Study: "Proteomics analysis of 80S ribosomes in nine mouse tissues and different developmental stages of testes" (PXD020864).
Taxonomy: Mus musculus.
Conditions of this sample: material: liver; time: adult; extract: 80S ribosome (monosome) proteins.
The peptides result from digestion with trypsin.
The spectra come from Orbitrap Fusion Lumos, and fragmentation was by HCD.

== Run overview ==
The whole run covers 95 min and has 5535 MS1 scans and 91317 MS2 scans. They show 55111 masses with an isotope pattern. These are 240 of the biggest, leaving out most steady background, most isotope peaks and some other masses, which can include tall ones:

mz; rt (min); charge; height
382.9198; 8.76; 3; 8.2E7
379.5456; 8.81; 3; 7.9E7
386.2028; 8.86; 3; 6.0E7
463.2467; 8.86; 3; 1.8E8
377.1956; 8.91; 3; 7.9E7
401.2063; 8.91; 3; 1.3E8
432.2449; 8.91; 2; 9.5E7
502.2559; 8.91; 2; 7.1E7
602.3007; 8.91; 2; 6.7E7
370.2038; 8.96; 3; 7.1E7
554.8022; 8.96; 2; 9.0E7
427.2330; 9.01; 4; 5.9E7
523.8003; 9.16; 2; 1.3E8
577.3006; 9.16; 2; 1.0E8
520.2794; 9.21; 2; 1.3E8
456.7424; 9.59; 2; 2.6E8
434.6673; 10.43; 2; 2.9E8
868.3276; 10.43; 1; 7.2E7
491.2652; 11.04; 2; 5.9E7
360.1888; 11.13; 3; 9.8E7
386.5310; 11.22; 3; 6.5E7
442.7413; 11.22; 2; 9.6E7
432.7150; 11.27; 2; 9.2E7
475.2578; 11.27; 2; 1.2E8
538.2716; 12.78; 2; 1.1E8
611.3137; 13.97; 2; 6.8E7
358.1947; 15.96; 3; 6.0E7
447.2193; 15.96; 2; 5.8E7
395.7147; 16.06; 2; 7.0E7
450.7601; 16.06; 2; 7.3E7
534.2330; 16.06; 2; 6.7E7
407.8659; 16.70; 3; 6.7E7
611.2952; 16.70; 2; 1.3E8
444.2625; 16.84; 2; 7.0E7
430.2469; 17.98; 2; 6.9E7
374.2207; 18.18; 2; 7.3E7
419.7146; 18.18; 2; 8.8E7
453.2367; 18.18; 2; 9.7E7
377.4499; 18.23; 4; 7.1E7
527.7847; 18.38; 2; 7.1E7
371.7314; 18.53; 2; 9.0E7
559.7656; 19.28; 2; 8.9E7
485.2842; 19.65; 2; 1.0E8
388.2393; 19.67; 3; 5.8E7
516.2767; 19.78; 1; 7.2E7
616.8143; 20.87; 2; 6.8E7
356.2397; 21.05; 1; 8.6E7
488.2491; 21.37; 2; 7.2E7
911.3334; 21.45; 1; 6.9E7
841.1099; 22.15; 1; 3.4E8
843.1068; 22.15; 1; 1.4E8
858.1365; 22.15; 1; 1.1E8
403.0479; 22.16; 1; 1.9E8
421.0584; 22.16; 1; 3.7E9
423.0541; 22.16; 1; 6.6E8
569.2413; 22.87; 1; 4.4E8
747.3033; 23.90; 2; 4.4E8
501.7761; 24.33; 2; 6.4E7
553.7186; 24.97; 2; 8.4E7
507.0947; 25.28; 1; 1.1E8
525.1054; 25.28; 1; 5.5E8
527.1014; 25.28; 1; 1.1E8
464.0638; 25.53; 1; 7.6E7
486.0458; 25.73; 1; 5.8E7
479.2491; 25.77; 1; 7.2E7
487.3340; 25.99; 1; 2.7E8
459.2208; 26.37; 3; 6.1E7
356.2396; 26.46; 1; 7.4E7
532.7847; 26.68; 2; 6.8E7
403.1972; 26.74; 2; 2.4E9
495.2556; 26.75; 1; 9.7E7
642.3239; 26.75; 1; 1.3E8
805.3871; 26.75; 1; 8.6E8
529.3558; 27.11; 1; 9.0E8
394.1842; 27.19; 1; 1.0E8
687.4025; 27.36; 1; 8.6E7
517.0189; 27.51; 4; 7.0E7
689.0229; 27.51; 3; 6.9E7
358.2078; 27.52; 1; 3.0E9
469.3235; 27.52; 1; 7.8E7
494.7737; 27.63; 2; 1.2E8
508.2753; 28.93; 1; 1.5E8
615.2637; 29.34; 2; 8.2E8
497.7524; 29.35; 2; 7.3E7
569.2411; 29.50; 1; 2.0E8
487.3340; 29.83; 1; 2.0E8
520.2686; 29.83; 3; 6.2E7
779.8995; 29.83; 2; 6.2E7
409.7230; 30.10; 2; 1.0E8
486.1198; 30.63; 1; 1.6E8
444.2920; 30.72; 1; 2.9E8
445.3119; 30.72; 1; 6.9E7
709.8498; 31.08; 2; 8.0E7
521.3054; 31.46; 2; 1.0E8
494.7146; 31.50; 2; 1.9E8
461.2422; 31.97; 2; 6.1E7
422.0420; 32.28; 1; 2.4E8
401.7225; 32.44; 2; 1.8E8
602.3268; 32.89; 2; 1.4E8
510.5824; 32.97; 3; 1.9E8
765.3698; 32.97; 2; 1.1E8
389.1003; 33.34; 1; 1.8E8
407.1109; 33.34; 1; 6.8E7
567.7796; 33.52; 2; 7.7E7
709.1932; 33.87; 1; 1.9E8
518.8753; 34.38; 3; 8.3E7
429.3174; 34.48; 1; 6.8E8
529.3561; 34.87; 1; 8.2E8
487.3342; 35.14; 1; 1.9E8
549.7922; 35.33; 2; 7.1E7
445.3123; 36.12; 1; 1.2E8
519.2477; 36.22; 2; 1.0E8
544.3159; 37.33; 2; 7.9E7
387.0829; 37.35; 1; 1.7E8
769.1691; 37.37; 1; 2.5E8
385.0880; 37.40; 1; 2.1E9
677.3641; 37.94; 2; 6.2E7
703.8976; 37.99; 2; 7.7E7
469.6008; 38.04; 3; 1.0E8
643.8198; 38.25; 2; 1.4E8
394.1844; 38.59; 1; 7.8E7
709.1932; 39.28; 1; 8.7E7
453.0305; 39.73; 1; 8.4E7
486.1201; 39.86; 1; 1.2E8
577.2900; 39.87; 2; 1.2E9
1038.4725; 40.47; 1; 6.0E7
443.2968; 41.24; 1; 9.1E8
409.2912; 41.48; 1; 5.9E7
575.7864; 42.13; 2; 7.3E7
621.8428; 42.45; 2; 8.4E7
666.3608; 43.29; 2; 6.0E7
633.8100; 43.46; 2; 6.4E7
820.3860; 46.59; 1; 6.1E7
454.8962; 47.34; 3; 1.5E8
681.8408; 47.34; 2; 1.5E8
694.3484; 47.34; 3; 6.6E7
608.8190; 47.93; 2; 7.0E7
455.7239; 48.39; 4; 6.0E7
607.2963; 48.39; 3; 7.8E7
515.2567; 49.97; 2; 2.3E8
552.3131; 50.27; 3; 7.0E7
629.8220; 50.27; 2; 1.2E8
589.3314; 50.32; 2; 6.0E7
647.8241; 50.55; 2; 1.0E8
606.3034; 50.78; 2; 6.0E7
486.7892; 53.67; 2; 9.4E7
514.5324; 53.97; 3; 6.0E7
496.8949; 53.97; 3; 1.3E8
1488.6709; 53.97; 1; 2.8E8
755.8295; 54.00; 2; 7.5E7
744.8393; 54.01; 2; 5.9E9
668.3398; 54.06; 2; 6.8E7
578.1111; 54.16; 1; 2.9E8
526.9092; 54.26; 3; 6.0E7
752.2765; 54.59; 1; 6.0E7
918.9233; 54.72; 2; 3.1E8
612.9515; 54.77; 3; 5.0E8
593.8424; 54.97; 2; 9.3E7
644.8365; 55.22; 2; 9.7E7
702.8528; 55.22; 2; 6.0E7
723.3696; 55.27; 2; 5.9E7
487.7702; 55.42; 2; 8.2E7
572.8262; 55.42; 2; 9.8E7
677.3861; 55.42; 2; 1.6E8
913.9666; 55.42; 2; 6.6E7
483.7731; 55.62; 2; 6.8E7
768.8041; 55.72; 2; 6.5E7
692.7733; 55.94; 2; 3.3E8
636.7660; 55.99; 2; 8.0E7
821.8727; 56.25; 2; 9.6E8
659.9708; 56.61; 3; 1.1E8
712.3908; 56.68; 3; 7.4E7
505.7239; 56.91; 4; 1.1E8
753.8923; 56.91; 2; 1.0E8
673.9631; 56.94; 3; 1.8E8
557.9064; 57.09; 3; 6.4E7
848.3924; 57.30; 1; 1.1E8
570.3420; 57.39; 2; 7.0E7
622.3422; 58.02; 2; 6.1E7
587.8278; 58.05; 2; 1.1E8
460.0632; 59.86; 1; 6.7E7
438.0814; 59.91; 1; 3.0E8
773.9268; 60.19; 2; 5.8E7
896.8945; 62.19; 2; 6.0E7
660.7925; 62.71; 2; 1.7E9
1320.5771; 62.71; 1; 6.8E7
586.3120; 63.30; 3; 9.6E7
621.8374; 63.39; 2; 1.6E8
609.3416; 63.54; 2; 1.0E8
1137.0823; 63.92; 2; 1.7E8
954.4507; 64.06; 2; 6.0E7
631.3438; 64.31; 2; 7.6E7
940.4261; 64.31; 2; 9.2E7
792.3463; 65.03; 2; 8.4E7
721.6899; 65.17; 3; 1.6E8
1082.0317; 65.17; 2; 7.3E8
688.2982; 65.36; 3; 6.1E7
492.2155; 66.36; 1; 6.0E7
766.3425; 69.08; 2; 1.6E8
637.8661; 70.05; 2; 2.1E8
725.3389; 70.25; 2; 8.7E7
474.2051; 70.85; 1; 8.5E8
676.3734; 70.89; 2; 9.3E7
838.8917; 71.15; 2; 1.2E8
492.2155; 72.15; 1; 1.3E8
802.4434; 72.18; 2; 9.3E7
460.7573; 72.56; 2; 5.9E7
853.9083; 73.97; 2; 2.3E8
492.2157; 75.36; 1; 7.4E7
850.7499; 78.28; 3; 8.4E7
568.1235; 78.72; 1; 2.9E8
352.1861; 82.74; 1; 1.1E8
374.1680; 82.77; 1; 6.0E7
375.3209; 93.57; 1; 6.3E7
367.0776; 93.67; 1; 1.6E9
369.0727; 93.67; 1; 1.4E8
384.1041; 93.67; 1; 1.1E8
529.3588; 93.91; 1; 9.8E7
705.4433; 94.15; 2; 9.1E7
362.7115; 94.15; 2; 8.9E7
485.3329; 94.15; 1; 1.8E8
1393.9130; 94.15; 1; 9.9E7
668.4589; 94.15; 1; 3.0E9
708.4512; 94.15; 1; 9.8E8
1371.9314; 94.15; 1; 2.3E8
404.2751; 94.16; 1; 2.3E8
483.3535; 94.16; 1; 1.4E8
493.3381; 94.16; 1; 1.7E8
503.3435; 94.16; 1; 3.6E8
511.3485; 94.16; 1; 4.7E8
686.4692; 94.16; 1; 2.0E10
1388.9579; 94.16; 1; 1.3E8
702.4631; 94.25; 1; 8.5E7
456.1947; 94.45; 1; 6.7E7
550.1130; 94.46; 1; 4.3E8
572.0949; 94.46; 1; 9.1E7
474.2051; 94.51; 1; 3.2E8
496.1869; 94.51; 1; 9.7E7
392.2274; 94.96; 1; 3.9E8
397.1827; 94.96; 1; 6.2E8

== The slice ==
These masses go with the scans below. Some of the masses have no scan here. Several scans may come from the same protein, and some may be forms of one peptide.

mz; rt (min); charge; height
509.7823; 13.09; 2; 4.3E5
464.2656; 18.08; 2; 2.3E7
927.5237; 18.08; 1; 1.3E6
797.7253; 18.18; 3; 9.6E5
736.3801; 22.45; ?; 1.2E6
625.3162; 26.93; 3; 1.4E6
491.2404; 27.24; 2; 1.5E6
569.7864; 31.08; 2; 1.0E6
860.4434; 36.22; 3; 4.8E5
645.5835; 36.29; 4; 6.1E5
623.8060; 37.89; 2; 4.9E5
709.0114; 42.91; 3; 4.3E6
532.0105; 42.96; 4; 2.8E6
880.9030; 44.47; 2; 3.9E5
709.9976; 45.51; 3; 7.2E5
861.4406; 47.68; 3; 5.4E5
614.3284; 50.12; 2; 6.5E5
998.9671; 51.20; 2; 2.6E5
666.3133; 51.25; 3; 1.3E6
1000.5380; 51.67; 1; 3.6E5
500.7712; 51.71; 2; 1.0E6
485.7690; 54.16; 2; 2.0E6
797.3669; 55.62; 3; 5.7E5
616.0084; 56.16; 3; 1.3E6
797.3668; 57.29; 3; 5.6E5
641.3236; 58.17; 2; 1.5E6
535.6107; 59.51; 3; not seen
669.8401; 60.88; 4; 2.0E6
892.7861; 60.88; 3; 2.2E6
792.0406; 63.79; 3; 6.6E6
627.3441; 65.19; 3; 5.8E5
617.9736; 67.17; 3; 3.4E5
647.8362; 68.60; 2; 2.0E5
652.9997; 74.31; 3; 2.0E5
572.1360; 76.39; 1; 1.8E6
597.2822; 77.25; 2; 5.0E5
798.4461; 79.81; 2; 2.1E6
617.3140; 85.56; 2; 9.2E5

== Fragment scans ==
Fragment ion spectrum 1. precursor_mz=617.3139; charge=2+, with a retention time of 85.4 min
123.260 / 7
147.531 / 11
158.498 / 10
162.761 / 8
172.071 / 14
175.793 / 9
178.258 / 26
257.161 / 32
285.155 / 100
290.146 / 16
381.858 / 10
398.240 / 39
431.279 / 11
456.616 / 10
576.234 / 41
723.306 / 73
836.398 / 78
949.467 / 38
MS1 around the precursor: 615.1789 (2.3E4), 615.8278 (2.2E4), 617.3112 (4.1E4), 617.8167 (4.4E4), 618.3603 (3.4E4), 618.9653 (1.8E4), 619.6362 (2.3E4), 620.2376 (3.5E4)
First choice: [Carbamyl]-AGLILFGNDDR, 0.90
Source protein: Cytosolic 10-formyltetrahydrofolate dehydrogenase (Aldh1l1, Q8R0Y6)
Peak labels: 290.15: y2 +DR, 576.23: y5 +GND, 723.31: y6 +F, 836.40: y7 +L, 949.47: y8 +I, 172.07: b2 +[Carbamyl]-AG, 285.16: b3 +L, 398.24: b4 +I, 257.16: a3

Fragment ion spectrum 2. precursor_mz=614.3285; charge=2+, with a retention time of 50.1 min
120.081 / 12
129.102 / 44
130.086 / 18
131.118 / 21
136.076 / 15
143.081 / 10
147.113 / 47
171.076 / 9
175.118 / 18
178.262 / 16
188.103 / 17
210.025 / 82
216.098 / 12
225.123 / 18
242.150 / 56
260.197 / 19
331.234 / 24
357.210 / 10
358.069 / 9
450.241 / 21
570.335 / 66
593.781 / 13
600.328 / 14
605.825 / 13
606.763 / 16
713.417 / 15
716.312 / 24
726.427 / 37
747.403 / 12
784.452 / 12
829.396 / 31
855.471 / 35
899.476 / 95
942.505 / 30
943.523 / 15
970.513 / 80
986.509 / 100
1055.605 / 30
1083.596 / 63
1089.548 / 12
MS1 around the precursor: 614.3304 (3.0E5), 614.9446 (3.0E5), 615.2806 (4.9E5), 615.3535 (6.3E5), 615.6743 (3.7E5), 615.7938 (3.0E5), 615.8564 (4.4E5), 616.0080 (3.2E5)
First choice: LQMEGVPLGQR, 0.99
Source protein: Tetratricopeptide repeat protein 38 (Ttc38, A3KMP2)
Peak labels: 175.12: y1 +R, 570.34: y5, 726.43: y7 +GV, 855.47: y8 +E, 986.51: y9 +M, 242.15: b2 +LQ, 225.12: b2-NH3

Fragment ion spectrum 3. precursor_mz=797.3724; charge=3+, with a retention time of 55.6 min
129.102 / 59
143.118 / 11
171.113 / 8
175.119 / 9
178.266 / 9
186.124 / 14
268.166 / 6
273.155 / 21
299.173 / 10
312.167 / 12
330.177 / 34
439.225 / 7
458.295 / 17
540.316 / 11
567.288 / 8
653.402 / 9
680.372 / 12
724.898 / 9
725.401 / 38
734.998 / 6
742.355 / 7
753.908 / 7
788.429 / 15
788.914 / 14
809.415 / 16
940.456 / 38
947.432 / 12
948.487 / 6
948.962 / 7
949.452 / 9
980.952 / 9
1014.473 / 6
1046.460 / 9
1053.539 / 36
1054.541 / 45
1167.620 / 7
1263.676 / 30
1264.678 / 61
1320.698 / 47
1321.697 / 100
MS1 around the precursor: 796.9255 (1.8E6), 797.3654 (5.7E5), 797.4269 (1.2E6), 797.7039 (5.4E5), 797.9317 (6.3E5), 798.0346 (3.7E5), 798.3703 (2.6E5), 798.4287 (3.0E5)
First choice: AVQMGM[Oxidation]SSVFFNKGENC[Carbamidomethyl]IAAGR, 0.80 or AVQM[Oxidation]GMSSVFFNKGENC[Carbamidomethyl]IAAGR, 0.05
Positional isomers that this scan does not fully resolve.
Source protein: Cytosolic 10-formyltetrahydrofolate dehydrogenase (Aldh1l1, Q8R0Y6)
Peak labels, assuming the first: 175.12: y1 +R, 947.43: y9, 742.36: y13^2+, 980.95: y18^2+, 1046.46: y19^2+ +M, 171.11: b2 +AV, 299.17: b3 +Q, 1014.47: y19-CH4SO^2+, 143.12: a2

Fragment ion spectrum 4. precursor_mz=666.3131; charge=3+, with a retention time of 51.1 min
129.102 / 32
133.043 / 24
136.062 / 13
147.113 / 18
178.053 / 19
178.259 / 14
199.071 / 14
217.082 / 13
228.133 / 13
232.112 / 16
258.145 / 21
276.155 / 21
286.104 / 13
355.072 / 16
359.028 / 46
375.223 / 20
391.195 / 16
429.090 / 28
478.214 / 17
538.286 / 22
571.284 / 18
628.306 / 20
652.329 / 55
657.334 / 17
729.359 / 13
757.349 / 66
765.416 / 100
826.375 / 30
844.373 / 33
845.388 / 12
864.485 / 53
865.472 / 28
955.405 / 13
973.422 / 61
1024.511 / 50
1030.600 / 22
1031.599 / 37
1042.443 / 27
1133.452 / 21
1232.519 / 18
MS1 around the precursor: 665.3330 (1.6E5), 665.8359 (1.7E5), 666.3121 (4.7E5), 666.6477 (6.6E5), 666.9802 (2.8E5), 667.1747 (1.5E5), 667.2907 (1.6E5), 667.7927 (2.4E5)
First choice: LRGEDGESEC[Carbamidomethyl]VINYVEK, 0.99
Source protein: Cytosolic 10-formyltetrahydrofolate dehydrogenase (Aldh1l1, Q8R0Y6)
Peak labels: 147.11: y1 +K, 276.16: y2 +E, 375.22: y3 +V, 538.29: y4 +Y, 652.33: y5 +N, 765.42: y6 +I, 864.49: y7 +V, 1024.51: y8 +C[Carbamidomethyl], 571.28: b5, 628.31: b6 +G, 757.35: b7 +E, 844.37: b8 +S, 973.42: b9 +E, 1133.45: b10 +C[Carbamidomethyl], 1232.52: b11 +V, 129.10: y1-H2O, 258.15: y2-H2O, 826.38: b8-H2O, 955.41: b9-H2O, 478.21: b9-H2O^2+, 199.07: int ES-H2O, 217.08: int ES, 228.13: int IN, 391.20: int INY, 133.04: imm. C(cam)

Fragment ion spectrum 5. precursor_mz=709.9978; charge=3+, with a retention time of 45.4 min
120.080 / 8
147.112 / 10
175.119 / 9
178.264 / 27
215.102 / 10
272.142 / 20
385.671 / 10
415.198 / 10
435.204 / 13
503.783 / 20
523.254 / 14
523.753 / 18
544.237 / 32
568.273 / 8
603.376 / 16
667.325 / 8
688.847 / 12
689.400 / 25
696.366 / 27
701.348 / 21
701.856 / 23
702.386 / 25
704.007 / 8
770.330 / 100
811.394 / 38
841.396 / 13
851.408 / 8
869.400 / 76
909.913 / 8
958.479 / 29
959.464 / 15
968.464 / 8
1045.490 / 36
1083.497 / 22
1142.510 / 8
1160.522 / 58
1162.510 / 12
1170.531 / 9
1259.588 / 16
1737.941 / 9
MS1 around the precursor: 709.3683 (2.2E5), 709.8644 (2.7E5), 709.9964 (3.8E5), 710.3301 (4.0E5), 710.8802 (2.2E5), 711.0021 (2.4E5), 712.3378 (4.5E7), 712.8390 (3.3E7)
First choice: REEEPEVVDSFDTERYK, 0.99
Source protein: Large ribosomal subunit protein mL55 (Mrpl55, Q9CZ83)
Peak labels: 147.11: y1 +K, 696.37: y5, 811.39: y6 +D, 1045.49: y8 +SF, 523.25: y8^2+, 1160.52: y9 +D, 1259.59: y10 +V, 415.20: b3 +REE, 544.24: b4 +E, 770.33: b6 +PE, 385.67: b6^2+, 869.40: b7 +V, 435.20: b7^2+, 968.46: b8 +V, 1083.50: b9 +D, 1170.53: b10 +S, 909.91: b15^2+, 1142.51: y9-H2O, 215.10: int VD, 120.08: imm. F, 523.75: y8^2+ isotope

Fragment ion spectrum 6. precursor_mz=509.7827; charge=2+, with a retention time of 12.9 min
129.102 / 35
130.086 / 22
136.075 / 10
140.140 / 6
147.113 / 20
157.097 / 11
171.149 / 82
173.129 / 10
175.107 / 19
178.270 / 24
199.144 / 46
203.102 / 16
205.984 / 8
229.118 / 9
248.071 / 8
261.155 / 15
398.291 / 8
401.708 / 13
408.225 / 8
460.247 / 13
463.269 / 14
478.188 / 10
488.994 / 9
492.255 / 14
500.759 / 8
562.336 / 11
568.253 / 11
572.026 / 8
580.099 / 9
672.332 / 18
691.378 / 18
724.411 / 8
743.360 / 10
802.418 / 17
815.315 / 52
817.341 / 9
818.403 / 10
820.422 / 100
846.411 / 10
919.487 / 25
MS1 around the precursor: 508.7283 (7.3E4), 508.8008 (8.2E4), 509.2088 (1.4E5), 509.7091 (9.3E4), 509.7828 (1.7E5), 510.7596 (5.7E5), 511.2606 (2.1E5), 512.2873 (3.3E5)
First choice: VVEEVGKMK, 0.99
Source protein: Cytosolic 10-formyltetrahydrofolate dehydrogenase (Aldh1l1, Q8R0Y6)
Peak labels: 147.11: y1 +K, 463.27: y4 +GKM, 562.34: y5 +V, 691.38: y6 +E, 820.42: y7 +E, 919.49: y8 +V, 460.25: y8^2+, 199.14: b2 +VV, 129.10: y1-H2O, 130.09: y1-NH3, 802.42: y7-H2O, 401.71: y7-H2O^2+, 171.15: a2, 157.10: int VG, 229.12: int VE
Likely also present: TTSC[Carbamidomethyl]C[Carbamidomethyl]FGGK/2 at m/z 509.21, with 203.10: b2, 261.16: y3, 408.23: y4, 568.25: y5, 815.32: y7

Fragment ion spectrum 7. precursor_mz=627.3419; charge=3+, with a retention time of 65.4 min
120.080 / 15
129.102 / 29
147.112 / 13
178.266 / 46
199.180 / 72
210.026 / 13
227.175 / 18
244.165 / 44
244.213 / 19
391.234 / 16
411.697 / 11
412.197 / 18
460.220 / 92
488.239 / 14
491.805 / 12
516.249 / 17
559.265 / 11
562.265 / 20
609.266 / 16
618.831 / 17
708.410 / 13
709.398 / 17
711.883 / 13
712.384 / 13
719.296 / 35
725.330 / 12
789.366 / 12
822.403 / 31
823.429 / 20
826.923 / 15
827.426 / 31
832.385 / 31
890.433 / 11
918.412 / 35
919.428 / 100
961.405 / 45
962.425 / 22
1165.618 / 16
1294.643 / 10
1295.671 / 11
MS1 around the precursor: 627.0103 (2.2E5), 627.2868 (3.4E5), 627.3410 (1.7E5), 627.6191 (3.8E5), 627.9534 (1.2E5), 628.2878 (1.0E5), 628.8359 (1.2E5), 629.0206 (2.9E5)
First choice: IITEKETEIN[Deamidated]GFLFPK, 0.95
Source protein: Sterol 26-hydroxylase, mitochondrial (Cyp27a1, Q9DBG1)
Peak labels: 147.11: y1 +K, 244.17: y2 +P, 391.23: y3 +F, 708.41: y6 +GFL, 823.43: y7 +N[Deamidated], 1295.67: y11, 712.38: y12^2+ +K, 827.43: y14^2+ +TE, 227.18: b2 +II, 129.10: y1-H2O, 199.18: a2, 488.24: int TEKE, 120.08: imm. F

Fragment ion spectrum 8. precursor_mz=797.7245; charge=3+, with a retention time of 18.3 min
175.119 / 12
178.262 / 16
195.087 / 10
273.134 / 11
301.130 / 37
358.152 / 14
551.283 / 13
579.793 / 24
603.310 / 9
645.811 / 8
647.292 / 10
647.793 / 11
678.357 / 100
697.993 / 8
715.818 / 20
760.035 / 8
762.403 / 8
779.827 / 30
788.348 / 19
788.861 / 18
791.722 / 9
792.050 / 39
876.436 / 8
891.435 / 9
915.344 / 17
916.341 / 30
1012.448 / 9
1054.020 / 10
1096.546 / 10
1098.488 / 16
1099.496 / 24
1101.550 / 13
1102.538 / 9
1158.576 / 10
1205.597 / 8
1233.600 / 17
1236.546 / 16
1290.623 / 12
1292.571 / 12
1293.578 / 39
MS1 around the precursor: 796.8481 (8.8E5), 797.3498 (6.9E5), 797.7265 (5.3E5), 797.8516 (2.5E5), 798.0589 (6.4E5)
First choice: IGNPLDRDTNHGPQNHEAHLR, 0.90
Source protein: Cytosolic 10-formyltetrahydrofolate dehydrogenase (Aldh1l1, Q8R0Y6)
Peak labels: 175.12: y1 +R, 762.40: y6, 876.44: y7 +N, 1101.55: y9 +PQ, 551.28: y9^2+, 1158.58: y10 +G, 579.79: y10^2+, 891.44: y15^2+, 1054.02: y18^2+ +PLD, 760.04: y20^3+ +GN, 1096.55: b10, 1233.60: b11 +H, 1290.62: b12 +G, 645.81: b12^2+, 1102.54: y19-NH3^2+, 791.72: prec-H2O^3+, 792.05: prec-NH3^3+

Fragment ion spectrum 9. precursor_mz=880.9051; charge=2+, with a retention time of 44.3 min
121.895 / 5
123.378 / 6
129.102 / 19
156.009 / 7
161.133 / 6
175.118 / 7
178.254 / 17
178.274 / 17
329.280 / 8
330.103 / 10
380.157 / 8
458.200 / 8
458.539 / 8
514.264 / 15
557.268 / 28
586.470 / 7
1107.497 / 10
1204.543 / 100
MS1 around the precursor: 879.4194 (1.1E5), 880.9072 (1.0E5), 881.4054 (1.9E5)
First choice: [Carbamyl]-GNDKVPGAWTEAC[Carbamidomethyl]GQK, 0.35 or none of these, 0.65
Source protein: Cytosolic 10-formyltetrahydrofolate dehydrogenase (Aldh1l1, Q8R0Y6), if the peptide is right
Peak labels: 1107.50: y10, 1204.54: y11 +P, 330.10: b3 +[Carbamyl]-GND, 458.20: b4 +K, 557.27: b5 +V, 129.10: y1-H2O

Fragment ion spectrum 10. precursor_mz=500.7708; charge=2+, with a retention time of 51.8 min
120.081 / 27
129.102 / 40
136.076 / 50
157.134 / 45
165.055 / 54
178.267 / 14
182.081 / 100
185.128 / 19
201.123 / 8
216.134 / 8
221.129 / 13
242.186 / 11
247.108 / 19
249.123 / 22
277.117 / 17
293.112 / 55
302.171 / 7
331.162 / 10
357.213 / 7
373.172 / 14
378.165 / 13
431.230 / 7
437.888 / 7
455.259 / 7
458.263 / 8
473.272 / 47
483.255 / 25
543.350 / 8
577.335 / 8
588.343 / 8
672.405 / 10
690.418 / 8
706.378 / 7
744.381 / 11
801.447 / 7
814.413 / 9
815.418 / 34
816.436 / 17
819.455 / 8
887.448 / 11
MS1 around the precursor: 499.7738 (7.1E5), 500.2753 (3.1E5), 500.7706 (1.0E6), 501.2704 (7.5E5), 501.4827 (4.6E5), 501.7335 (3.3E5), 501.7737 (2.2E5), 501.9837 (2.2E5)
First choice: IKTVTFEY, 0.99
Source protein: Cytosolic 10-formyltetrahydrofolate dehydrogenase (Aldh1l1, Q8R0Y6)
Peak labels: 182.08: y1 +Y, 887.45: y7, 242.19: b2 +IK, 543.35: b5 +TVT, 690.42: b6 +F, 819.46: b7 +E, 293.11: y2-H2O, 672.41: b6-H2O, 801.45: b7-H2O, 302.17: int TVT, 378.17: int TFE, 120.08: imm. F, 136.08: imm. Y

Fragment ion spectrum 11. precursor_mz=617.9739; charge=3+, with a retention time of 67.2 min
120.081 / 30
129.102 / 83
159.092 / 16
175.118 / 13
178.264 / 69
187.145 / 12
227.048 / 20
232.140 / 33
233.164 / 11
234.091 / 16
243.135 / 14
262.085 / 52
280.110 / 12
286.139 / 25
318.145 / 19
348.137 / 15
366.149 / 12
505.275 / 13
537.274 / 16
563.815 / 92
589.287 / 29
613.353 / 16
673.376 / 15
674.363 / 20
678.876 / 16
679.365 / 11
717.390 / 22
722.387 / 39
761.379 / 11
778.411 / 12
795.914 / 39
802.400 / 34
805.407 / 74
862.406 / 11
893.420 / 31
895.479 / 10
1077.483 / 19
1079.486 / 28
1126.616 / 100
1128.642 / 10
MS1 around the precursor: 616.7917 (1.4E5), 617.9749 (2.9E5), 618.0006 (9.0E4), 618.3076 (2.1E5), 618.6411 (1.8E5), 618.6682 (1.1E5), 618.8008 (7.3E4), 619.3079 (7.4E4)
First choice: TC[Carbamidomethyl]FSMVPALQKELDGR, 0.99
Source protein: Isochorismatase domain-containing protein 2A (Isoc2a, P85094)
Peak labels: 175.12: y1 +R, 232.14: y2 +G, 589.29: y5 +ELD, 717.39: y6 +K, 1126.62: y10, 563.82: y10^2+, 613.35: y11^2+ +V, 678.88: y12^2+ +M, 722.39: y13^2+ +S, 795.91: y14^2+ +F, 262.09: b2 +TC[Carbamidomethyl], 234.09: a2, 243.14: int EL, 286.14: int LDG, 318.15: int SMV, 348.14: int FSM-H2O, 366.15: int FSM, 120.08: imm. F

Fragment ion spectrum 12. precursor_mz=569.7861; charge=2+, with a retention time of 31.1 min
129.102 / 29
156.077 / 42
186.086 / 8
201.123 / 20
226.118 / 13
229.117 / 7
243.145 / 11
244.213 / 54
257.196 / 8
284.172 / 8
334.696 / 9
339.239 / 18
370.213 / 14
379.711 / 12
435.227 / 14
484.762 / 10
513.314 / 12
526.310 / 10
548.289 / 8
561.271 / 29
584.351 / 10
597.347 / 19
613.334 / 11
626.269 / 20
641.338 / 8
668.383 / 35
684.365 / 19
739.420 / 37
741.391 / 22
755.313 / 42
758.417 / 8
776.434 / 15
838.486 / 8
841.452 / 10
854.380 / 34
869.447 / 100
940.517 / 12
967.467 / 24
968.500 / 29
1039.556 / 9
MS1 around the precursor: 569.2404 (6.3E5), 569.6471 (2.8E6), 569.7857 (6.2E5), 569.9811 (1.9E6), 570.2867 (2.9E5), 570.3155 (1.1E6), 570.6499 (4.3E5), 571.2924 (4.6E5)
First choice: K[Carbamyl]LVEYC[Carbamidomethyl]QR, 0.80 or [Carbamyl]-KLVEYC[Carbamidomethyl]QR, 0.10
Positional isomers that this scan does not fully resolve.
Source protein: Cytosolic 10-formyltetrahydrofolate dehydrogenase (Aldh1l1, Q8R0Y6)
Peak labels, assuming the first: 626.27: y4, 755.31: y5 +E, 854.38: y6 +V, 967.47: y7 +L, 257.20: a2, 561.27: prec-NH3^2+

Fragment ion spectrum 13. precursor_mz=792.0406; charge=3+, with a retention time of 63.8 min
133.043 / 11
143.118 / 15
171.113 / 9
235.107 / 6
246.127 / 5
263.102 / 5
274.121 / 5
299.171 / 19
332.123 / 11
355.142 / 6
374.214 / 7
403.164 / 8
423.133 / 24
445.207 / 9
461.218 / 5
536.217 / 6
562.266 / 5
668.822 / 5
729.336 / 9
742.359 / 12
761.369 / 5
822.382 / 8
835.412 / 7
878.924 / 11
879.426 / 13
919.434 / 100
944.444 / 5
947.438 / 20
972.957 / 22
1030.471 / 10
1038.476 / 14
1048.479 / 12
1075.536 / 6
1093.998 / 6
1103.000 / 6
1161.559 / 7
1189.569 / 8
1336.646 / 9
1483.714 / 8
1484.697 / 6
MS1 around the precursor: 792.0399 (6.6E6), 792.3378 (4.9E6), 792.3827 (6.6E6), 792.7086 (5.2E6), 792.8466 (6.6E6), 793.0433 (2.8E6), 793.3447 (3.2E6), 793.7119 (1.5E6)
First choice: AVQMGMSSVFFNKGENC[Carbamidomethyl]IAAGR, 0.99
Source protein: Cytosolic 10-formyltetrahydrofolate dehydrogenase (Aldh1l1, Q8R0Y6)
Peak labels: 374.21: y4, 761.37: y7 +NC[Carbamidomethyl]I, 947.44: y9 +GE, 1075.54: y10 +K, 1189.57: y11 +N, 1336.65: y12 +F, 668.82: y12^2+, 1483.71: y13 +F, 742.36: y13^2+, 835.41: y15^2+ +SV, 878.92: y16^2+ +S, 944.44: y17^2+ +M, 972.96: y18^2+ +G, 171.11: b2 +AV, 299.17: b3 +Q, 1038.48: b10, 1484.70: b14, 1094.00: y20-NH3^2+, 143.12: a2, 246.13: int C[Carbamidomethyl]I-CO, 274.12: int C[Carbamidomethyl]I, 133.04: imm. C(cam), 879.43: y16^2+ isotope

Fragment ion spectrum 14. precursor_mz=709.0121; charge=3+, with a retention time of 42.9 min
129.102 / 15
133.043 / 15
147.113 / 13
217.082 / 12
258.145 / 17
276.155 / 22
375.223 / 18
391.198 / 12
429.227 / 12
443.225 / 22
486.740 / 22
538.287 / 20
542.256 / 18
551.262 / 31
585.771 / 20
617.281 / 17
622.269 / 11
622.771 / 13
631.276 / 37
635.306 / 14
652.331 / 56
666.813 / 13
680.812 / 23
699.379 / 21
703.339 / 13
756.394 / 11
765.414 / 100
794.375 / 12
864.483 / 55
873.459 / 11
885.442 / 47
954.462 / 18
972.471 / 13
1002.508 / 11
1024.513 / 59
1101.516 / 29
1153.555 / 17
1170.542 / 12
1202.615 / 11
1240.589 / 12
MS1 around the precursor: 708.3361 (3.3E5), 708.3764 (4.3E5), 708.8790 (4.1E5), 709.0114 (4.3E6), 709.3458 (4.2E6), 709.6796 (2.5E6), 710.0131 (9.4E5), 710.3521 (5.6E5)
Compared with scan 4, this peptide measures about 128.10 Da heavier. The peaks in common include scan 4's y1, y2, y3, y4, y5, y6, y7 and y8. Moved by the same mass: that scan's b5 to 699.38 (b6 here), b6 to 756.39 (b7 here), b7 to 885.44 (b8 here), b8 to 972.47 (b9 here), b9 to 1101.52 (b10 here).
First choice: KLRGEDGESEC[Carbamidomethyl]VINYVEK, 0.99
Source protein: Cytosolic 10-formyltetrahydrofolate dehydrogenase (Aldh1l1, Q8R0Y6)
Peak labels: 147.11: y1 +K, 276.16: y2 +E, 375.22: y3 +V, 538.29: y4 +Y, 652.33: y5 +N, 765.41: y6 +I, 864.48: y7 +V, 1024.51: y8 +C[Carbamidomethyl], 1153.56: y9 +E, 1240.59: y10 +S, 699.38: b6, 756.39: b7 +G, 885.44: b8 +E, 443.23: b8^2+, 972.47: b9 +S, 486.74: b9^2+, 1101.52: b10 +E, 551.26: b10^2+, 631.28: b11^2+ +C[Carbamidomethyl], 680.81: b12^2+ +V, 794.38: b14^2+ +IN, 129.10: y1-H2O, 258.15: y2-H2O, 635.31: y5-NH3, 954.46: b9-H2O, 542.26: b10-H2O^2+, 622.27: b11-H2O^2+, 703.34: prec-NH3^3+, 217.08: int ES, 391.20: int INY, 133.04: imm. C(cam), 622.77: b11-H2O^2+ isotope

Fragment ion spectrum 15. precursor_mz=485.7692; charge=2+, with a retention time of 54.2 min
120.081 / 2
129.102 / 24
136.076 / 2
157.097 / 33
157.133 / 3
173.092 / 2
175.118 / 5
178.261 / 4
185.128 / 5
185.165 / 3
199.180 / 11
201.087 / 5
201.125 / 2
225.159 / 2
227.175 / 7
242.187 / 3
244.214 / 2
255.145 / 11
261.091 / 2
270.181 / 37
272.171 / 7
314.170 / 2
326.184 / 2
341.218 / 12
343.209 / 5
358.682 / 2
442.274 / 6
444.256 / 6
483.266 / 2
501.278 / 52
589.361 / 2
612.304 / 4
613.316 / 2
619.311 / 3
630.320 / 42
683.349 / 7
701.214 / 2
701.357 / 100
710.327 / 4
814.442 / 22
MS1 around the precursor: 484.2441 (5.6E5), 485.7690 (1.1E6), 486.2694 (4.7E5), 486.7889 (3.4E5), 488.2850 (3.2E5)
First choice: [Carbamyl]-LIAEGTAPR, 0.85 or none of these, 0.15
Source protein: Cytosolic 10-formyltetrahydrofolate dehydrogenase (Aldh1l1, Q8R0Y6)
Peak labels: 175.12: y1 +R, 272.17: y2 +P, 343.21: y3 +A, 444.26: y4 +T, 501.28: y5 +G, 630.32: y6 +E, 701.36: y7 +A, 814.44: y8 +I, 157.10: b1 +[Carbamyl]-L, 270.18: b2 +I, 341.22: b3 +A, 255.15: y2-NH3, 326.18: y3-NH3, 483.27: y5-H2O, 612.30: y6-H2O, 683.35: y7-H2O, 129.10: a1, 242.19: a2, 157.13: int IA-CO, 173.09: int TA, 185.13: int IA, 201.09: int AE, 314.17: int IAE

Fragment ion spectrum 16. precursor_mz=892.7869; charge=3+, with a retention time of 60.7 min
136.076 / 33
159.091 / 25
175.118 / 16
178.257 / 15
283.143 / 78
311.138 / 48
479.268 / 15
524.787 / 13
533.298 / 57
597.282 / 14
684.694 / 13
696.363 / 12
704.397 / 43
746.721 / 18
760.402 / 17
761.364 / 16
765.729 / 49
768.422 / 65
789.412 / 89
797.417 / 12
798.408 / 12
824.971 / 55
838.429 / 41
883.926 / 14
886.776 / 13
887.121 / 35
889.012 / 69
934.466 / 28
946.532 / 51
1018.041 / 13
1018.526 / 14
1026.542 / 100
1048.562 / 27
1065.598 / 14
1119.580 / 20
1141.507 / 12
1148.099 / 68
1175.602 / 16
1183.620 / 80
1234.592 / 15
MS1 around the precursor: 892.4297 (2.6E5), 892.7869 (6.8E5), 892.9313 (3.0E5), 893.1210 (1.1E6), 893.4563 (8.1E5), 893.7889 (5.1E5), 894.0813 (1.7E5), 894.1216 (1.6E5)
First choice: YFAGWC[Carbamidomethyl]DKIQGATIPINQARPNR, 0.99
Source protein: Cytosolic 10-formyltetrahydrofolate dehydrogenase (Aldh1l1, Q8R0Y6)
Peak labels: 175.12: y1 +R, 1065.60: y9, 533.30: y9^2+, 704.40: y13^2+, 768.42: y14^2+ +Q, 824.97: y15^2+ +I, 889.01: y16^2+ +K, 946.53: y17^2+ +D, 1026.54: y18^2+ +C[Carbamidomethyl], 1119.58: y19^2+ +W, 1148.10: y20^2+ +G, 765.73: y20^3+, 1183.62: y21^2+ +A, 789.41: y21^3+, 311.14: b2 +YF, 1141.51: b9, 838.43: y7-NH3, 1048.56: y9-NH3, 524.79: y9-NH3^2+, 1018.04: y18-NH3^2+, 283.14: a2, 886.78: prec-H2O^3+, 887.12: prec-NH3^3+, 136.08: imm. Y, 159.09: imm. W

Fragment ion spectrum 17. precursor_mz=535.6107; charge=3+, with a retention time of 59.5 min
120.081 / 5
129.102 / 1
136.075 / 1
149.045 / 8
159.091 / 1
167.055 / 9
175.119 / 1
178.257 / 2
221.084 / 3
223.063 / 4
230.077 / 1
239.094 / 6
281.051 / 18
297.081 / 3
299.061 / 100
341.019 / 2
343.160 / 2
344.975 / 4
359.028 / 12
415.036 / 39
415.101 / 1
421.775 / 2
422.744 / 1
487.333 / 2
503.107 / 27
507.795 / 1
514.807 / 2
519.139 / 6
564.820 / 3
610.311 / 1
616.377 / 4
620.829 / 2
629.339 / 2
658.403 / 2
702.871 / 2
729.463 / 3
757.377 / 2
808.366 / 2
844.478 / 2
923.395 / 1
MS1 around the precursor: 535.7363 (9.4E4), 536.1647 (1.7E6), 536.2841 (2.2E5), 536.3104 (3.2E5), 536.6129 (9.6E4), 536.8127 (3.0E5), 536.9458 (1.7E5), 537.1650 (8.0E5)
First choice: EAFENGLWGKINAR, 0.90
Source protein: Cytosolic 10-formyltetrahydrofolate dehydrogenase (Aldh1l1, Q8R0Y6)
Peak labels: 175.12: y1 +R, 658.40: y6, 844.48: y7 +W, 422.74: y7^2+, 507.80: y9^2+ +GL, 564.82: y10^2+ +N, 629.34: y11^2+ +E, 702.87: y12^2+ +F, 620.83: y11-NH3^2+, 120.08: imm. F, 159.09: imm. W

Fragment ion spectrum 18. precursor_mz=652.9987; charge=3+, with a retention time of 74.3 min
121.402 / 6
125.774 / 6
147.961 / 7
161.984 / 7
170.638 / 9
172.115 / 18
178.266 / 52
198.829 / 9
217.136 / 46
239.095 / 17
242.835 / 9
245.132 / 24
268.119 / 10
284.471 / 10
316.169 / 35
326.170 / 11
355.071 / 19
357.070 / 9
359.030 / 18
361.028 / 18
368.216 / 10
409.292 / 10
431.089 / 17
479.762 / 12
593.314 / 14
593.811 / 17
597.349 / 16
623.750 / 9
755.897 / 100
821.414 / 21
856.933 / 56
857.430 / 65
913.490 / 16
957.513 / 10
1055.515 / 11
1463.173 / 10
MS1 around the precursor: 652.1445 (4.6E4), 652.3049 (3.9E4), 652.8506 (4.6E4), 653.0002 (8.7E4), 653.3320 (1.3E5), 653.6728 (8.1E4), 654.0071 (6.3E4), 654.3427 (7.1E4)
First choice: MLAMPLDLDALSPEERR, 0.90
Source protein: Large ribosomal subunit protein mL55 (Mrpl55, Q9CZ83)
Peak labels: 957.51: y8, 593.31: y10^2+ +LD, 755.90: y13^2+ +PLD, 821.41: y14^2+ +M, 856.93: y15^2+ +A, 245.13: b2 +ML, 316.17: b3 +A, 1055.52: y9-NH3, 217.14: a2, 326.17: int PLD, 593.81: y10^2+ isotope, 857.43: y15^2+ isotope

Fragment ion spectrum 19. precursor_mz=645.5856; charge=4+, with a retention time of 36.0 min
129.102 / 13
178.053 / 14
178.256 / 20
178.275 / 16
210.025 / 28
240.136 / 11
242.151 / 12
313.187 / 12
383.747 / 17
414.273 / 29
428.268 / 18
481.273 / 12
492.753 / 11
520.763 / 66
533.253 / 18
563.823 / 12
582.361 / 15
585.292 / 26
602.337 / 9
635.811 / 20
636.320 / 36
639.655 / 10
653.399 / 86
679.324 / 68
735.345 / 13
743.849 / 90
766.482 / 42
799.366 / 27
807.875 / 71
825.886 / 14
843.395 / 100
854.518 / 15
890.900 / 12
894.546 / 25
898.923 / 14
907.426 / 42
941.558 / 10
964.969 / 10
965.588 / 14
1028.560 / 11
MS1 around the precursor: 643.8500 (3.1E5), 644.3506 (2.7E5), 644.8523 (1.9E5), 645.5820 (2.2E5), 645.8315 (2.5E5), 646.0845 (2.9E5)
First choice: KATIPAALQAQESTEGPGTGQDRPR, 0.99
Source protein: Sterol 26-hydroxylase, mitochondrial (Cyp27a1, Q9DBG1)
Peak labels: 428.27: y3 +RPR, 520.76: y10^2+, 585.29: y11^2+ +E, 635.81: y12^2+ +T, 679.32: y13^2+ +S, 743.85: y14^2+ +E, 807.88: y15^2+ +Q, 843.40: y16^2+ +A, 907.43: y17^2+ +Q, 414.27: b4, 582.36: b6 +PA, 653.40: b7 +A, 766.48: b8 +L, 383.75: b8^2+, 894.55: b9 +Q, 965.59: b10 +A, 735.35: y14-NH3^2+, 799.37: y15-NH3^2+, 898.92: y17-NH3^2+, 240.14: int PAA, 242.15: int LQ, 313.19: int ALQ

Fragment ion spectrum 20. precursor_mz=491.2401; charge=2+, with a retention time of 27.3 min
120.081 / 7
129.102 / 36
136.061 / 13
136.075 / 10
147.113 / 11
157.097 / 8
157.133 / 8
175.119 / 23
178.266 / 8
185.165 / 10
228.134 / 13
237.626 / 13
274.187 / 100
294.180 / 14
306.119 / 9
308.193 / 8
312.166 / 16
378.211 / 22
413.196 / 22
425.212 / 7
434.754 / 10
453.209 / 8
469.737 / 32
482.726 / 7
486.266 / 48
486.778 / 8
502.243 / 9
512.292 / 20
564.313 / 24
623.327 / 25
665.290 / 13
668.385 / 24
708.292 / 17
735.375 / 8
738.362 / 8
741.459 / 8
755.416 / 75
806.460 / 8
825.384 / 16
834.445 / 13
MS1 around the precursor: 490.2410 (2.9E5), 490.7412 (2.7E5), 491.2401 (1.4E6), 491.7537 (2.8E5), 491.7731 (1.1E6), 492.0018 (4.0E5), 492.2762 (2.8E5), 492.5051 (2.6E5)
First choice: [Carbamyl]-LSDHPDVR, 0.85 or none of these, 0.15
Source protein: Cytosolic 10-formyltetrahydrofolate dehydrogenase (Aldh1l1, Q8R0Y6)
Peak labels: 175.12: y1 +R, 274.19: y2 +V, 486.27: y4 +PD, 623.33: y5 +H, 312.17: y5^2+, 825.38: y7 +SD, 413.20: y7^2+, 157.10: b1 +[Carbamyl]-L, 708.29: b6, 129.10: a1, 482.73: prec-NH3^2+

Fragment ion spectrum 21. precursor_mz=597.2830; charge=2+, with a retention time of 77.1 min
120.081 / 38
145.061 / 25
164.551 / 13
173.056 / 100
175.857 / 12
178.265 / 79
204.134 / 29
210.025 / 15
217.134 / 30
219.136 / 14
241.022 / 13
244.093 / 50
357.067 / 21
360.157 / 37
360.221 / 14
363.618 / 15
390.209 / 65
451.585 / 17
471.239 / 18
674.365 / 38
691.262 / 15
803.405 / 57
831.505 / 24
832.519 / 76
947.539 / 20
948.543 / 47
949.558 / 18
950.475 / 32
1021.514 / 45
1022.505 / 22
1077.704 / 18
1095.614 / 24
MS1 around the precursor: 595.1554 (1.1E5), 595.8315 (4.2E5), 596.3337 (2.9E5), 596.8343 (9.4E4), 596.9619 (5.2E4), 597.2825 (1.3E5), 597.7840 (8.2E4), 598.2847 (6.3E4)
First choice: [Carbamyl]-EAFENGLWGK, 0.90
Source protein: Cytosolic 10-formyltetrahydrofolate dehydrogenase (Aldh1l1, Q8R0Y6)
Peak labels: 204.13: y2 +GK, 390.21: y3 +W, 674.37: y6 +NGL, 803.41: y7 +E, 950.48: y8 +F, 1021.51: y9 +A, 173.06: b1 +[Carbamyl]-E, 244.09: b2 +A, 691.26: b6, 145.06: a1, 120.08: imm. F

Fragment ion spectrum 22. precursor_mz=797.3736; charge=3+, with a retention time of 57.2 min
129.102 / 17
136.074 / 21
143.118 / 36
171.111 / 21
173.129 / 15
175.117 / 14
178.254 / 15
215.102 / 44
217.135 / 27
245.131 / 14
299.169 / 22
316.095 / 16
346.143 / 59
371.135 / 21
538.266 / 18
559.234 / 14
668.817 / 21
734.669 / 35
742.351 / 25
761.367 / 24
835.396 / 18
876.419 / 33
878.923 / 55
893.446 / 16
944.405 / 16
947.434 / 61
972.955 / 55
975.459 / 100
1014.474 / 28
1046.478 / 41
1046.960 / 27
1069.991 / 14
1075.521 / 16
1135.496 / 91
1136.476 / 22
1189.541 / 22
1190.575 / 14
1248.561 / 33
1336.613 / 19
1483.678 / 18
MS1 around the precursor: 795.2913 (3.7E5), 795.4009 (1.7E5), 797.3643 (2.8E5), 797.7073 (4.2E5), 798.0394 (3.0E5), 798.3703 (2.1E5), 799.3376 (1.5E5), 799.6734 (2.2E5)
Compared with scan 13, this peptide measures about 16.00 Da heavier. Shared peaks include scan 13's y7, y9, y10, y12^2+, y13^2+, y15^2+, y16^2+ and y18^2+.
First choice: AVQM[Oxidation]GMSSVFFNKGENC[Carbamidomethyl]IAAGR, 0.95
Source protein: Cytosolic 10-formyltetrahydrofolate dehydrogenase (Aldh1l1, Q8R0Y6)
Peak labels: 175.12: y1 +R, 761.37: y7, 947.43: y9 +GE, 1075.52: y10 +K, 538.27: y10^2+, 1336.61: y12 +FN, 668.82: y12^2+, 742.35: y13^2+ +F, 835.40: y15^2+ +SV, 878.92: y16^2+ +S, 972.96: y18^2+ +GM, 1046.48: y19^2+ +M[Oxidation], 171.11: b2 +AV, 299.17: b3 +Q, 1483.68: b14-NH3, 143.12: a2

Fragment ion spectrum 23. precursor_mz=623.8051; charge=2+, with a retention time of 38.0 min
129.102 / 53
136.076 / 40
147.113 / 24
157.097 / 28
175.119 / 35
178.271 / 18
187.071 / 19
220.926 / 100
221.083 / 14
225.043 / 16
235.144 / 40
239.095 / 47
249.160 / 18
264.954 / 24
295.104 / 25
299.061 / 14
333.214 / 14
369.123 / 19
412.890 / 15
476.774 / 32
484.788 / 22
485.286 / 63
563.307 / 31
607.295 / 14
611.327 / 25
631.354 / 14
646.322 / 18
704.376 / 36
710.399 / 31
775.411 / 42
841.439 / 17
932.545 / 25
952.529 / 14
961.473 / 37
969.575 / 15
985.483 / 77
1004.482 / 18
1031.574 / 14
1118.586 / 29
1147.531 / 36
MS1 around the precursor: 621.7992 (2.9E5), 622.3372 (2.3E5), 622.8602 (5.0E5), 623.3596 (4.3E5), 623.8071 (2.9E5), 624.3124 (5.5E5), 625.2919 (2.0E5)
First choice: VGEGEAGQWSVK, 0.99
Source protein: Hexokinase-4 (Gck, P52792)
Peak labels: 147.11: y1 +K, 333.21: y3 +SV, 704.38: y6 +GQW, 775.41: y7 +A, 961.47: y9 +GE, 1147.53: y11 +GE, 157.10: b2 +VG, 129.10: a2
Likely also present: YVGSMVADIHR/2 at m/z 624.31, with 175.12: y1, 611.33: y5, 710.40: y6, 841.44: y7, 985.48: y9

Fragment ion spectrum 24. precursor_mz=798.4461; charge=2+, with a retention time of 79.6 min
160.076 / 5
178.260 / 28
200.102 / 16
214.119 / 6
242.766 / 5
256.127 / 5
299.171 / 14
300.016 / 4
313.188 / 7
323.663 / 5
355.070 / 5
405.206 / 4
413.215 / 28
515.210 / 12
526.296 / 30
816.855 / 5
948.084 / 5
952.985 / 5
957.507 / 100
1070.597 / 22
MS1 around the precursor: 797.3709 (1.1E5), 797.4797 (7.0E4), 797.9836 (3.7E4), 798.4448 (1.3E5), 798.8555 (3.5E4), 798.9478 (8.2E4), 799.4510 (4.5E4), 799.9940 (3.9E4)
First choice: [Carbamyl]-GVVNILPGSGSLVGQR, 0.40 or none of these, 0.60
Source protein: Cytosolic 10-formyltetrahydrofolate dehydrogenase (Aldh1l1, Q8R0Y6), if the peptide is right
Peak labels: 957.51: y10, 1070.60: y11 +L, 200.10: b2 +[Carbamyl]-GV, 299.17: b3 +V, 413.22: b4 +N, 526.30: b5 +I, 214.12: int VN, 313.19: int VVN

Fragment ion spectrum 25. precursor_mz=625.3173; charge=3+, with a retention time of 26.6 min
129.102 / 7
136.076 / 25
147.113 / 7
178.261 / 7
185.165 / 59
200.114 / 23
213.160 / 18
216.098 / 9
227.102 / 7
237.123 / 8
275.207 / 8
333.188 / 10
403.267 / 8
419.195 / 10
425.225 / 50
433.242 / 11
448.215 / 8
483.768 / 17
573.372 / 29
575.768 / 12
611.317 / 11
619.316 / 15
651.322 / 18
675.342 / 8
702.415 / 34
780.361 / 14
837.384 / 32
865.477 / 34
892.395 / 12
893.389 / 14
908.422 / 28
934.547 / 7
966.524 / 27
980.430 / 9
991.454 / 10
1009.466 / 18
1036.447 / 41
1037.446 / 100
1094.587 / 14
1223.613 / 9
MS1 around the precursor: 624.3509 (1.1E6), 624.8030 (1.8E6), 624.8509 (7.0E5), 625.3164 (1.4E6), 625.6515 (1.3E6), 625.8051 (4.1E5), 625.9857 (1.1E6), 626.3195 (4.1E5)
First choice: [Carbamyl]-RPQPEEGATYEGIQKK, 0.85 or none of these, 0.15
Source protein: Cytosolic 10-formyltetrahydrofolate dehydrogenase (Aldh1l1, Q8R0Y6)
Peak labels: 147.11: y1 +K, 275.21: y2 +K, 403.27: y3 +Q, 573.37: y5 +GI, 702.42: y6 +E, 865.48: y7 +Y, 433.24: y7^2+, 966.52: y8 +T, 483.77: y8^2+, 1094.59: y10 +GA, 1223.61: y11 +E, 200.11: b1 +[Carbamyl]-R, 425.23: b3 +PQ, 651.32: b5 +PE, 780.36: b6 +E, 837.38: b7 +G, 419.20: b7^2+, 908.42: b8 +A, 1009.47: b9 +T, 129.10: y1-H2O, 991.45: b9-H2O, 619.32: prec-H2O^3+, 227.10: int PE, 136.08: imm. Y

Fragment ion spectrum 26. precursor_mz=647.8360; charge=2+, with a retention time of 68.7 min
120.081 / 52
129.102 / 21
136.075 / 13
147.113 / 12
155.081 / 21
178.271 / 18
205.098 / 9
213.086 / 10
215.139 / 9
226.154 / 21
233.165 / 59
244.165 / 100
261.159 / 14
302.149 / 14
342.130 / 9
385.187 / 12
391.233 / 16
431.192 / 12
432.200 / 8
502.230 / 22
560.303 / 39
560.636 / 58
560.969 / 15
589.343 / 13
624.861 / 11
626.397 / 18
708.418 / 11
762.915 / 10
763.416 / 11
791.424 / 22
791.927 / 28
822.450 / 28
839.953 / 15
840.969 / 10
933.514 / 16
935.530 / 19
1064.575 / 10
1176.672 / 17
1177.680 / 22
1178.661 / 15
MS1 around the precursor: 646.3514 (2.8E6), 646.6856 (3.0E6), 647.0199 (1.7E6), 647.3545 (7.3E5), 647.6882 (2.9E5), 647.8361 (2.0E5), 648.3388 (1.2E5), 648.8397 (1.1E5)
Against scan 7, this peptide measures about 585.35 Da lighter. Shared peaks include scan 7's y1, y2 and y3.
First choice: ETEINGFLFPK, 0.99
Source protein: Sterol 26-hydroxylase, mitochondrial (Cyp27a1, Q9DBG1)
Peak labels: 147.11: y1 +K, 244.17: y2 +P, 391.23: y3 +F, 822.45: y7, 935.53: y8 +I, 1064.58: y9 +E, 129.10: y1-H2O, 226.15: y2-H2O, 213.09: b2-H2O, 342.13: b3-H2O, 120.08: imm. F

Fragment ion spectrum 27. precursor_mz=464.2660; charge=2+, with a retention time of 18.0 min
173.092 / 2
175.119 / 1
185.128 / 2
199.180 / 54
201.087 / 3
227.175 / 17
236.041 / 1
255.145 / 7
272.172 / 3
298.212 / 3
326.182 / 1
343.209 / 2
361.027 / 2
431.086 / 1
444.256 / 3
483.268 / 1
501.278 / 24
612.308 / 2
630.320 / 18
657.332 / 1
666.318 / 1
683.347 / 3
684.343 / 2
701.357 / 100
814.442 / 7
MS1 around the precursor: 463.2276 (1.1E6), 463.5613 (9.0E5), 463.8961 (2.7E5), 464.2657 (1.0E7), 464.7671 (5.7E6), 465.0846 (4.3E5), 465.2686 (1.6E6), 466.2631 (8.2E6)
Compared with scan 15, the neutral mass is about 43.01 Da lighter. The peaks in common include scan 15's y1, y2, y3, y4, y5, y6, y7 and y8. Shifted by that mass: scan 15's b2 to 227.18, b3 to 298.21.
First choice: LIAEGTAPR, 0.99
Source protein: Cytosolic 10-formyltetrahydrofolate dehydrogenase (Aldh1l1, Q8R0Y6)
Peak labels: 175.12: y1 +R, 272.17: y2 +P, 343.21: y3 +A, 444.26: y4 +T, 501.28: y5 +G, 630.32: y6 +E, 701.36: y7 +A, 814.44: y8 +I, 227.18: b2 +LI, 298.21: b3 +A, 255.15: y2-NH3, 326.18: y3-NH3, 483.27: y5-H2O, 612.31: y6-H2O, 683.35: y7-H2O, 199.18: a2, 173.09: int TA, 185.13: int IA, 201.09: int AE

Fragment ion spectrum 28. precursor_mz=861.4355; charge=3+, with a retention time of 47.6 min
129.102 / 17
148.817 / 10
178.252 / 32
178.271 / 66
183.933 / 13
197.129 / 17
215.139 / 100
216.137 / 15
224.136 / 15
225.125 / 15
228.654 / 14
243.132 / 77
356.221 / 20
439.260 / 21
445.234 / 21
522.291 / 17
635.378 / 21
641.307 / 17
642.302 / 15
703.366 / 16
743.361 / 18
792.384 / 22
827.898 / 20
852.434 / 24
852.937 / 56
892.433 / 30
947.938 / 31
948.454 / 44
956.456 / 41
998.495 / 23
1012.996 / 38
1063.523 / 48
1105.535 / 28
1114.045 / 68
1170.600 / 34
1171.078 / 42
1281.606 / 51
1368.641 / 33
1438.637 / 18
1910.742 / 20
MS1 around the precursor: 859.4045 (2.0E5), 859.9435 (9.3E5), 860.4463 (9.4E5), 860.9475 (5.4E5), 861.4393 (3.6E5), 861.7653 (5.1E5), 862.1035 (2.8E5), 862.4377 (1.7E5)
First choice: ELLTTLQEASKSPGENC[Carbamidomethyl]QHQLAK, 0.99
Source protein: Tetratricopeptide repeat protein 38 (Ttc38, A3KMP2)
Peak labels: 998.50: y8, 1281.61: y11 +PGE, 641.31: y11^2+, 1368.64: y12 +S, 792.38: y14^2+ +SK, 827.90: y15^2+ +A, 892.43: y16^2+ +E, 956.46: y17^2+ +Q, 1013.00: y18^2+ +L, 1063.52: y19^2+ +T, 1114.05: y20^2+ +T, 1170.60: y21^2+ +L, 243.13: b2 +EL, 356.22: b3 +L, 129.10: y1-H2O, 947.94: y17-NH3^2+, 1105.54: y20-NH3^2+, 225.13: b2-H2O, 439.26: b4-H2O, 215.14: a2, 216.14: int SK

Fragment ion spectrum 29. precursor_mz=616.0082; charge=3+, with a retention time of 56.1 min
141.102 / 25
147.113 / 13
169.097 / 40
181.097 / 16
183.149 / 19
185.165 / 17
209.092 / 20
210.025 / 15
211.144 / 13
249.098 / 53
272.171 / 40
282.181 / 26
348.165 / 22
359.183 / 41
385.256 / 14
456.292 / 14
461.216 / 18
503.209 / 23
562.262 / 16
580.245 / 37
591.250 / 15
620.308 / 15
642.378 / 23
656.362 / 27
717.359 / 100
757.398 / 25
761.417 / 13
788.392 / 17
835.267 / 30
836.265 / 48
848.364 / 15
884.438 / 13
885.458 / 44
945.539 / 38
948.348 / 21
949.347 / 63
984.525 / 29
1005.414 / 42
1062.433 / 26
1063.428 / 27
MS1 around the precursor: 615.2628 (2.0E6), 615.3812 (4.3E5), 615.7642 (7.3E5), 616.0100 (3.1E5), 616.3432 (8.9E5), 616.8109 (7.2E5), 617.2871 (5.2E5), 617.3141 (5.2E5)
First choice: LVQKYEIALAPGMGEVK, 0.90
Source protein: Sterol 26-hydroxylase, mitochondrial (Cyp27a1, Q9DBG1)
Peak labels: 147.11: y1 +K, 620.31: y6, 717.36: y7 +P, 359.18: y7^2+, 788.39: y8 +A, 761.42: b6, 945.54: b8 +IA, 185.17: a2, 282.18: int LAP

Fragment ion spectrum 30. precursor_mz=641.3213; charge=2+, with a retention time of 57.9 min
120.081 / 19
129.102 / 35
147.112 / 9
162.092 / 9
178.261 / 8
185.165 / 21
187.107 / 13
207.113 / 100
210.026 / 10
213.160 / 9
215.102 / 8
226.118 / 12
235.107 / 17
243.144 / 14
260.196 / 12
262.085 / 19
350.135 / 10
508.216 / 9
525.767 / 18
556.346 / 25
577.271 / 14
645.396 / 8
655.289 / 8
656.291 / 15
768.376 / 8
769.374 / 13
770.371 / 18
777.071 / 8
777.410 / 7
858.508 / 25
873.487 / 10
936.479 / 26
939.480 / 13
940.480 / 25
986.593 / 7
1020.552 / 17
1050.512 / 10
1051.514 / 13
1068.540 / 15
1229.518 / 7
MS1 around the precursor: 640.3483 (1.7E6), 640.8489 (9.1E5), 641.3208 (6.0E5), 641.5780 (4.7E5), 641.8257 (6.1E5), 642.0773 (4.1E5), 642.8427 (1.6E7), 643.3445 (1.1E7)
First choice: TC[Carbamidomethyl]FSMVPALQK, 0.90
Source protein: Isochorismatase domain-containing protein 2A (Isoc2a, P85094)
Peak labels: 147.11: y1 +K, 556.35: y5, 873.49: y8 +SMV, 1020.55: y9 +F, 262.09: b2 +TC[Carbamidomethyl], 129.10: y1-H2O, 120.08: imm. F

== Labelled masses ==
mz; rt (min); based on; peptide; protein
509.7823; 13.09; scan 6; VVEEVGKMK; Aldh1l1
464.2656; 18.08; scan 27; LIAEGTAPR; Aldh1l1
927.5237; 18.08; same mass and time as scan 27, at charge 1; LIAEGTAPR; Aldh1l1
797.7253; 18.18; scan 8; IGNPLDRDTNHGPQNHEAHLR; Aldh1l1
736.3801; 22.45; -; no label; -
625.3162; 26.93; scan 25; [Carbamyl]-RPQPEEGATYEGIQKK; Aldh1l1
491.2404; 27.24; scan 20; [Carbamyl]-LSDHPDVR; Aldh1l1
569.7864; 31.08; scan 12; K[Carbamyl]LVEYC[Carbamidomethyl]QR (site uncertain); Aldh1l1
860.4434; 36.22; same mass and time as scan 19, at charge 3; KATIPAALQAQESTEGPGTGQDRPR; Cyp27a1
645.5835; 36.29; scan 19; KATIPAALQAQESTEGPGTGQDRPR; Cyp27a1
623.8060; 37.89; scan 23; VGEGEAGQWSVK; Gck
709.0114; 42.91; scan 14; KLRGEDGESEC[Carbamidomethyl]VINYVEK; Aldh1l1
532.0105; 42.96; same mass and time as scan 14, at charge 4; KLRGEDGESEC[Carbamidomethyl]VINYVEK; Aldh1l1
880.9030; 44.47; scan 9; [Carbamyl]-GNDKVPGAWTEAC[Carbamidomethyl]GQK (only a guess); Aldh1l1, if the peptide is right
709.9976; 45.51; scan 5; REEEPEVVDSFDTERYK; Mrpl55
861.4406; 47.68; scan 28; ELLTTLQEASKSPGENC[Carbamidomethyl]QHQLAK; Ttc38
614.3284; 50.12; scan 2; LQMEGVPLGQR; Ttc38
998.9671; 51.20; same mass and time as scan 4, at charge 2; LRGEDGESEC[Carbamidomethyl]VINYVEK; Aldh1l1
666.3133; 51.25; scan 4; LRGEDGESEC[Carbamidomethyl]VINYVEK; Aldh1l1
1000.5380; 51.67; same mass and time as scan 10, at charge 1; IKTVTFEY; Aldh1l1
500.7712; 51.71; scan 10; IKTVTFEY; Aldh1l1
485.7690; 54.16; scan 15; [Carbamyl]-LIAEGTAPR; Aldh1l1
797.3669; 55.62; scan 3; AVQMGM[Oxidation]SSVFFNKGENC[Carbamidomethyl]IAAGR (site uncertain); Aldh1l1
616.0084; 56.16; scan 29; LVQKYEIALAPGMGEVK; Cyp27a1
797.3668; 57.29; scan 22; AVQM[Oxidation]GMSSVFFNKGENC[Carbamidomethyl]IAAGR; Aldh1l1
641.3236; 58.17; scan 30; TC[Carbamidomethyl]FSMVPALQK; Isoc2a
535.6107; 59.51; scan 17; EAFENGLWGKINAR; Aldh1l1
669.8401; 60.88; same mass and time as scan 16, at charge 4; YFAGWC[Carbamidomethyl]DKIQGATIPINQARPNR; Aldh1l1
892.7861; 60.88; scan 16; YFAGWC[Carbamidomethyl]DKIQGATIPINQARPNR; Aldh1l1
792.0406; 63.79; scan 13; AVQMGMSSVFFNKGENC[Carbamidomethyl]IAAGR; Aldh1l1
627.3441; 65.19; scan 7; IITEKETEIN[Deamidated]GFLFPK; Cyp27a1
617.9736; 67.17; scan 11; TC[Carbamidomethyl]FSMVPALQKELDGR; Isoc2a
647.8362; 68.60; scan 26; ETEINGFLFPK; Cyp27a1
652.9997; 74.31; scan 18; MLAMPLDLDALSPEERR; Mrpl55
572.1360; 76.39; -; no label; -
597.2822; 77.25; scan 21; [Carbamyl]-EAFENGLWGK; Aldh1l1
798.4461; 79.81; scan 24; [Carbamyl]-GVVNILPGSGSLVGQR (only a guess); Aldh1l1, if the peptide is right
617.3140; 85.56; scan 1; [Carbamyl]-AGLILFGNDDR; Aldh1l1

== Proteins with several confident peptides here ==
- Scans 1, 3, 4, 6, 8, 10, 12, 13, 14, 15, 16, 17, 20, 21, 22, 25 and 27: 14 peptides of Cytosolic 10-formyltetrahydrofolate dehydrogenase (Aldh1l1, Q8R0Y6). These scans cover residues 182-206, 275-285, 394-411, 470-483, 532-554, 637-644, 691-712, 727-764 and 895-902 of its 902 residues. Scans 9 and 24 may belong here too.
- Scans 2 and 28: 2 peptides of Tetratricopeptide repeat protein 38 (Ttc38, A3KMP2). These scans cover residues 298-308 and 347-369 of its 465 residues.
- Scans 5 and 18: 2 peptides of Large ribosomal subunit protein mL55 (Mrpl55, Q9CZ83). These scans cover residues 73-89 and 103-119 of its 127 residues.
- Scans 7, 19, 26 and 29: 4 peptides of Sterol 26-hydroxylase, mitochondrial (Cyp27a1, Q9DBG1). These scans cover residues 31-55, 408-423 and 496-512 of its 533 residues.
- Scans 11 and 30: 2 peptides of Isochorismatase domain-containing protein 2A (Isoc2a, P85094). These scans cover residues 83-98 of its 206 residues.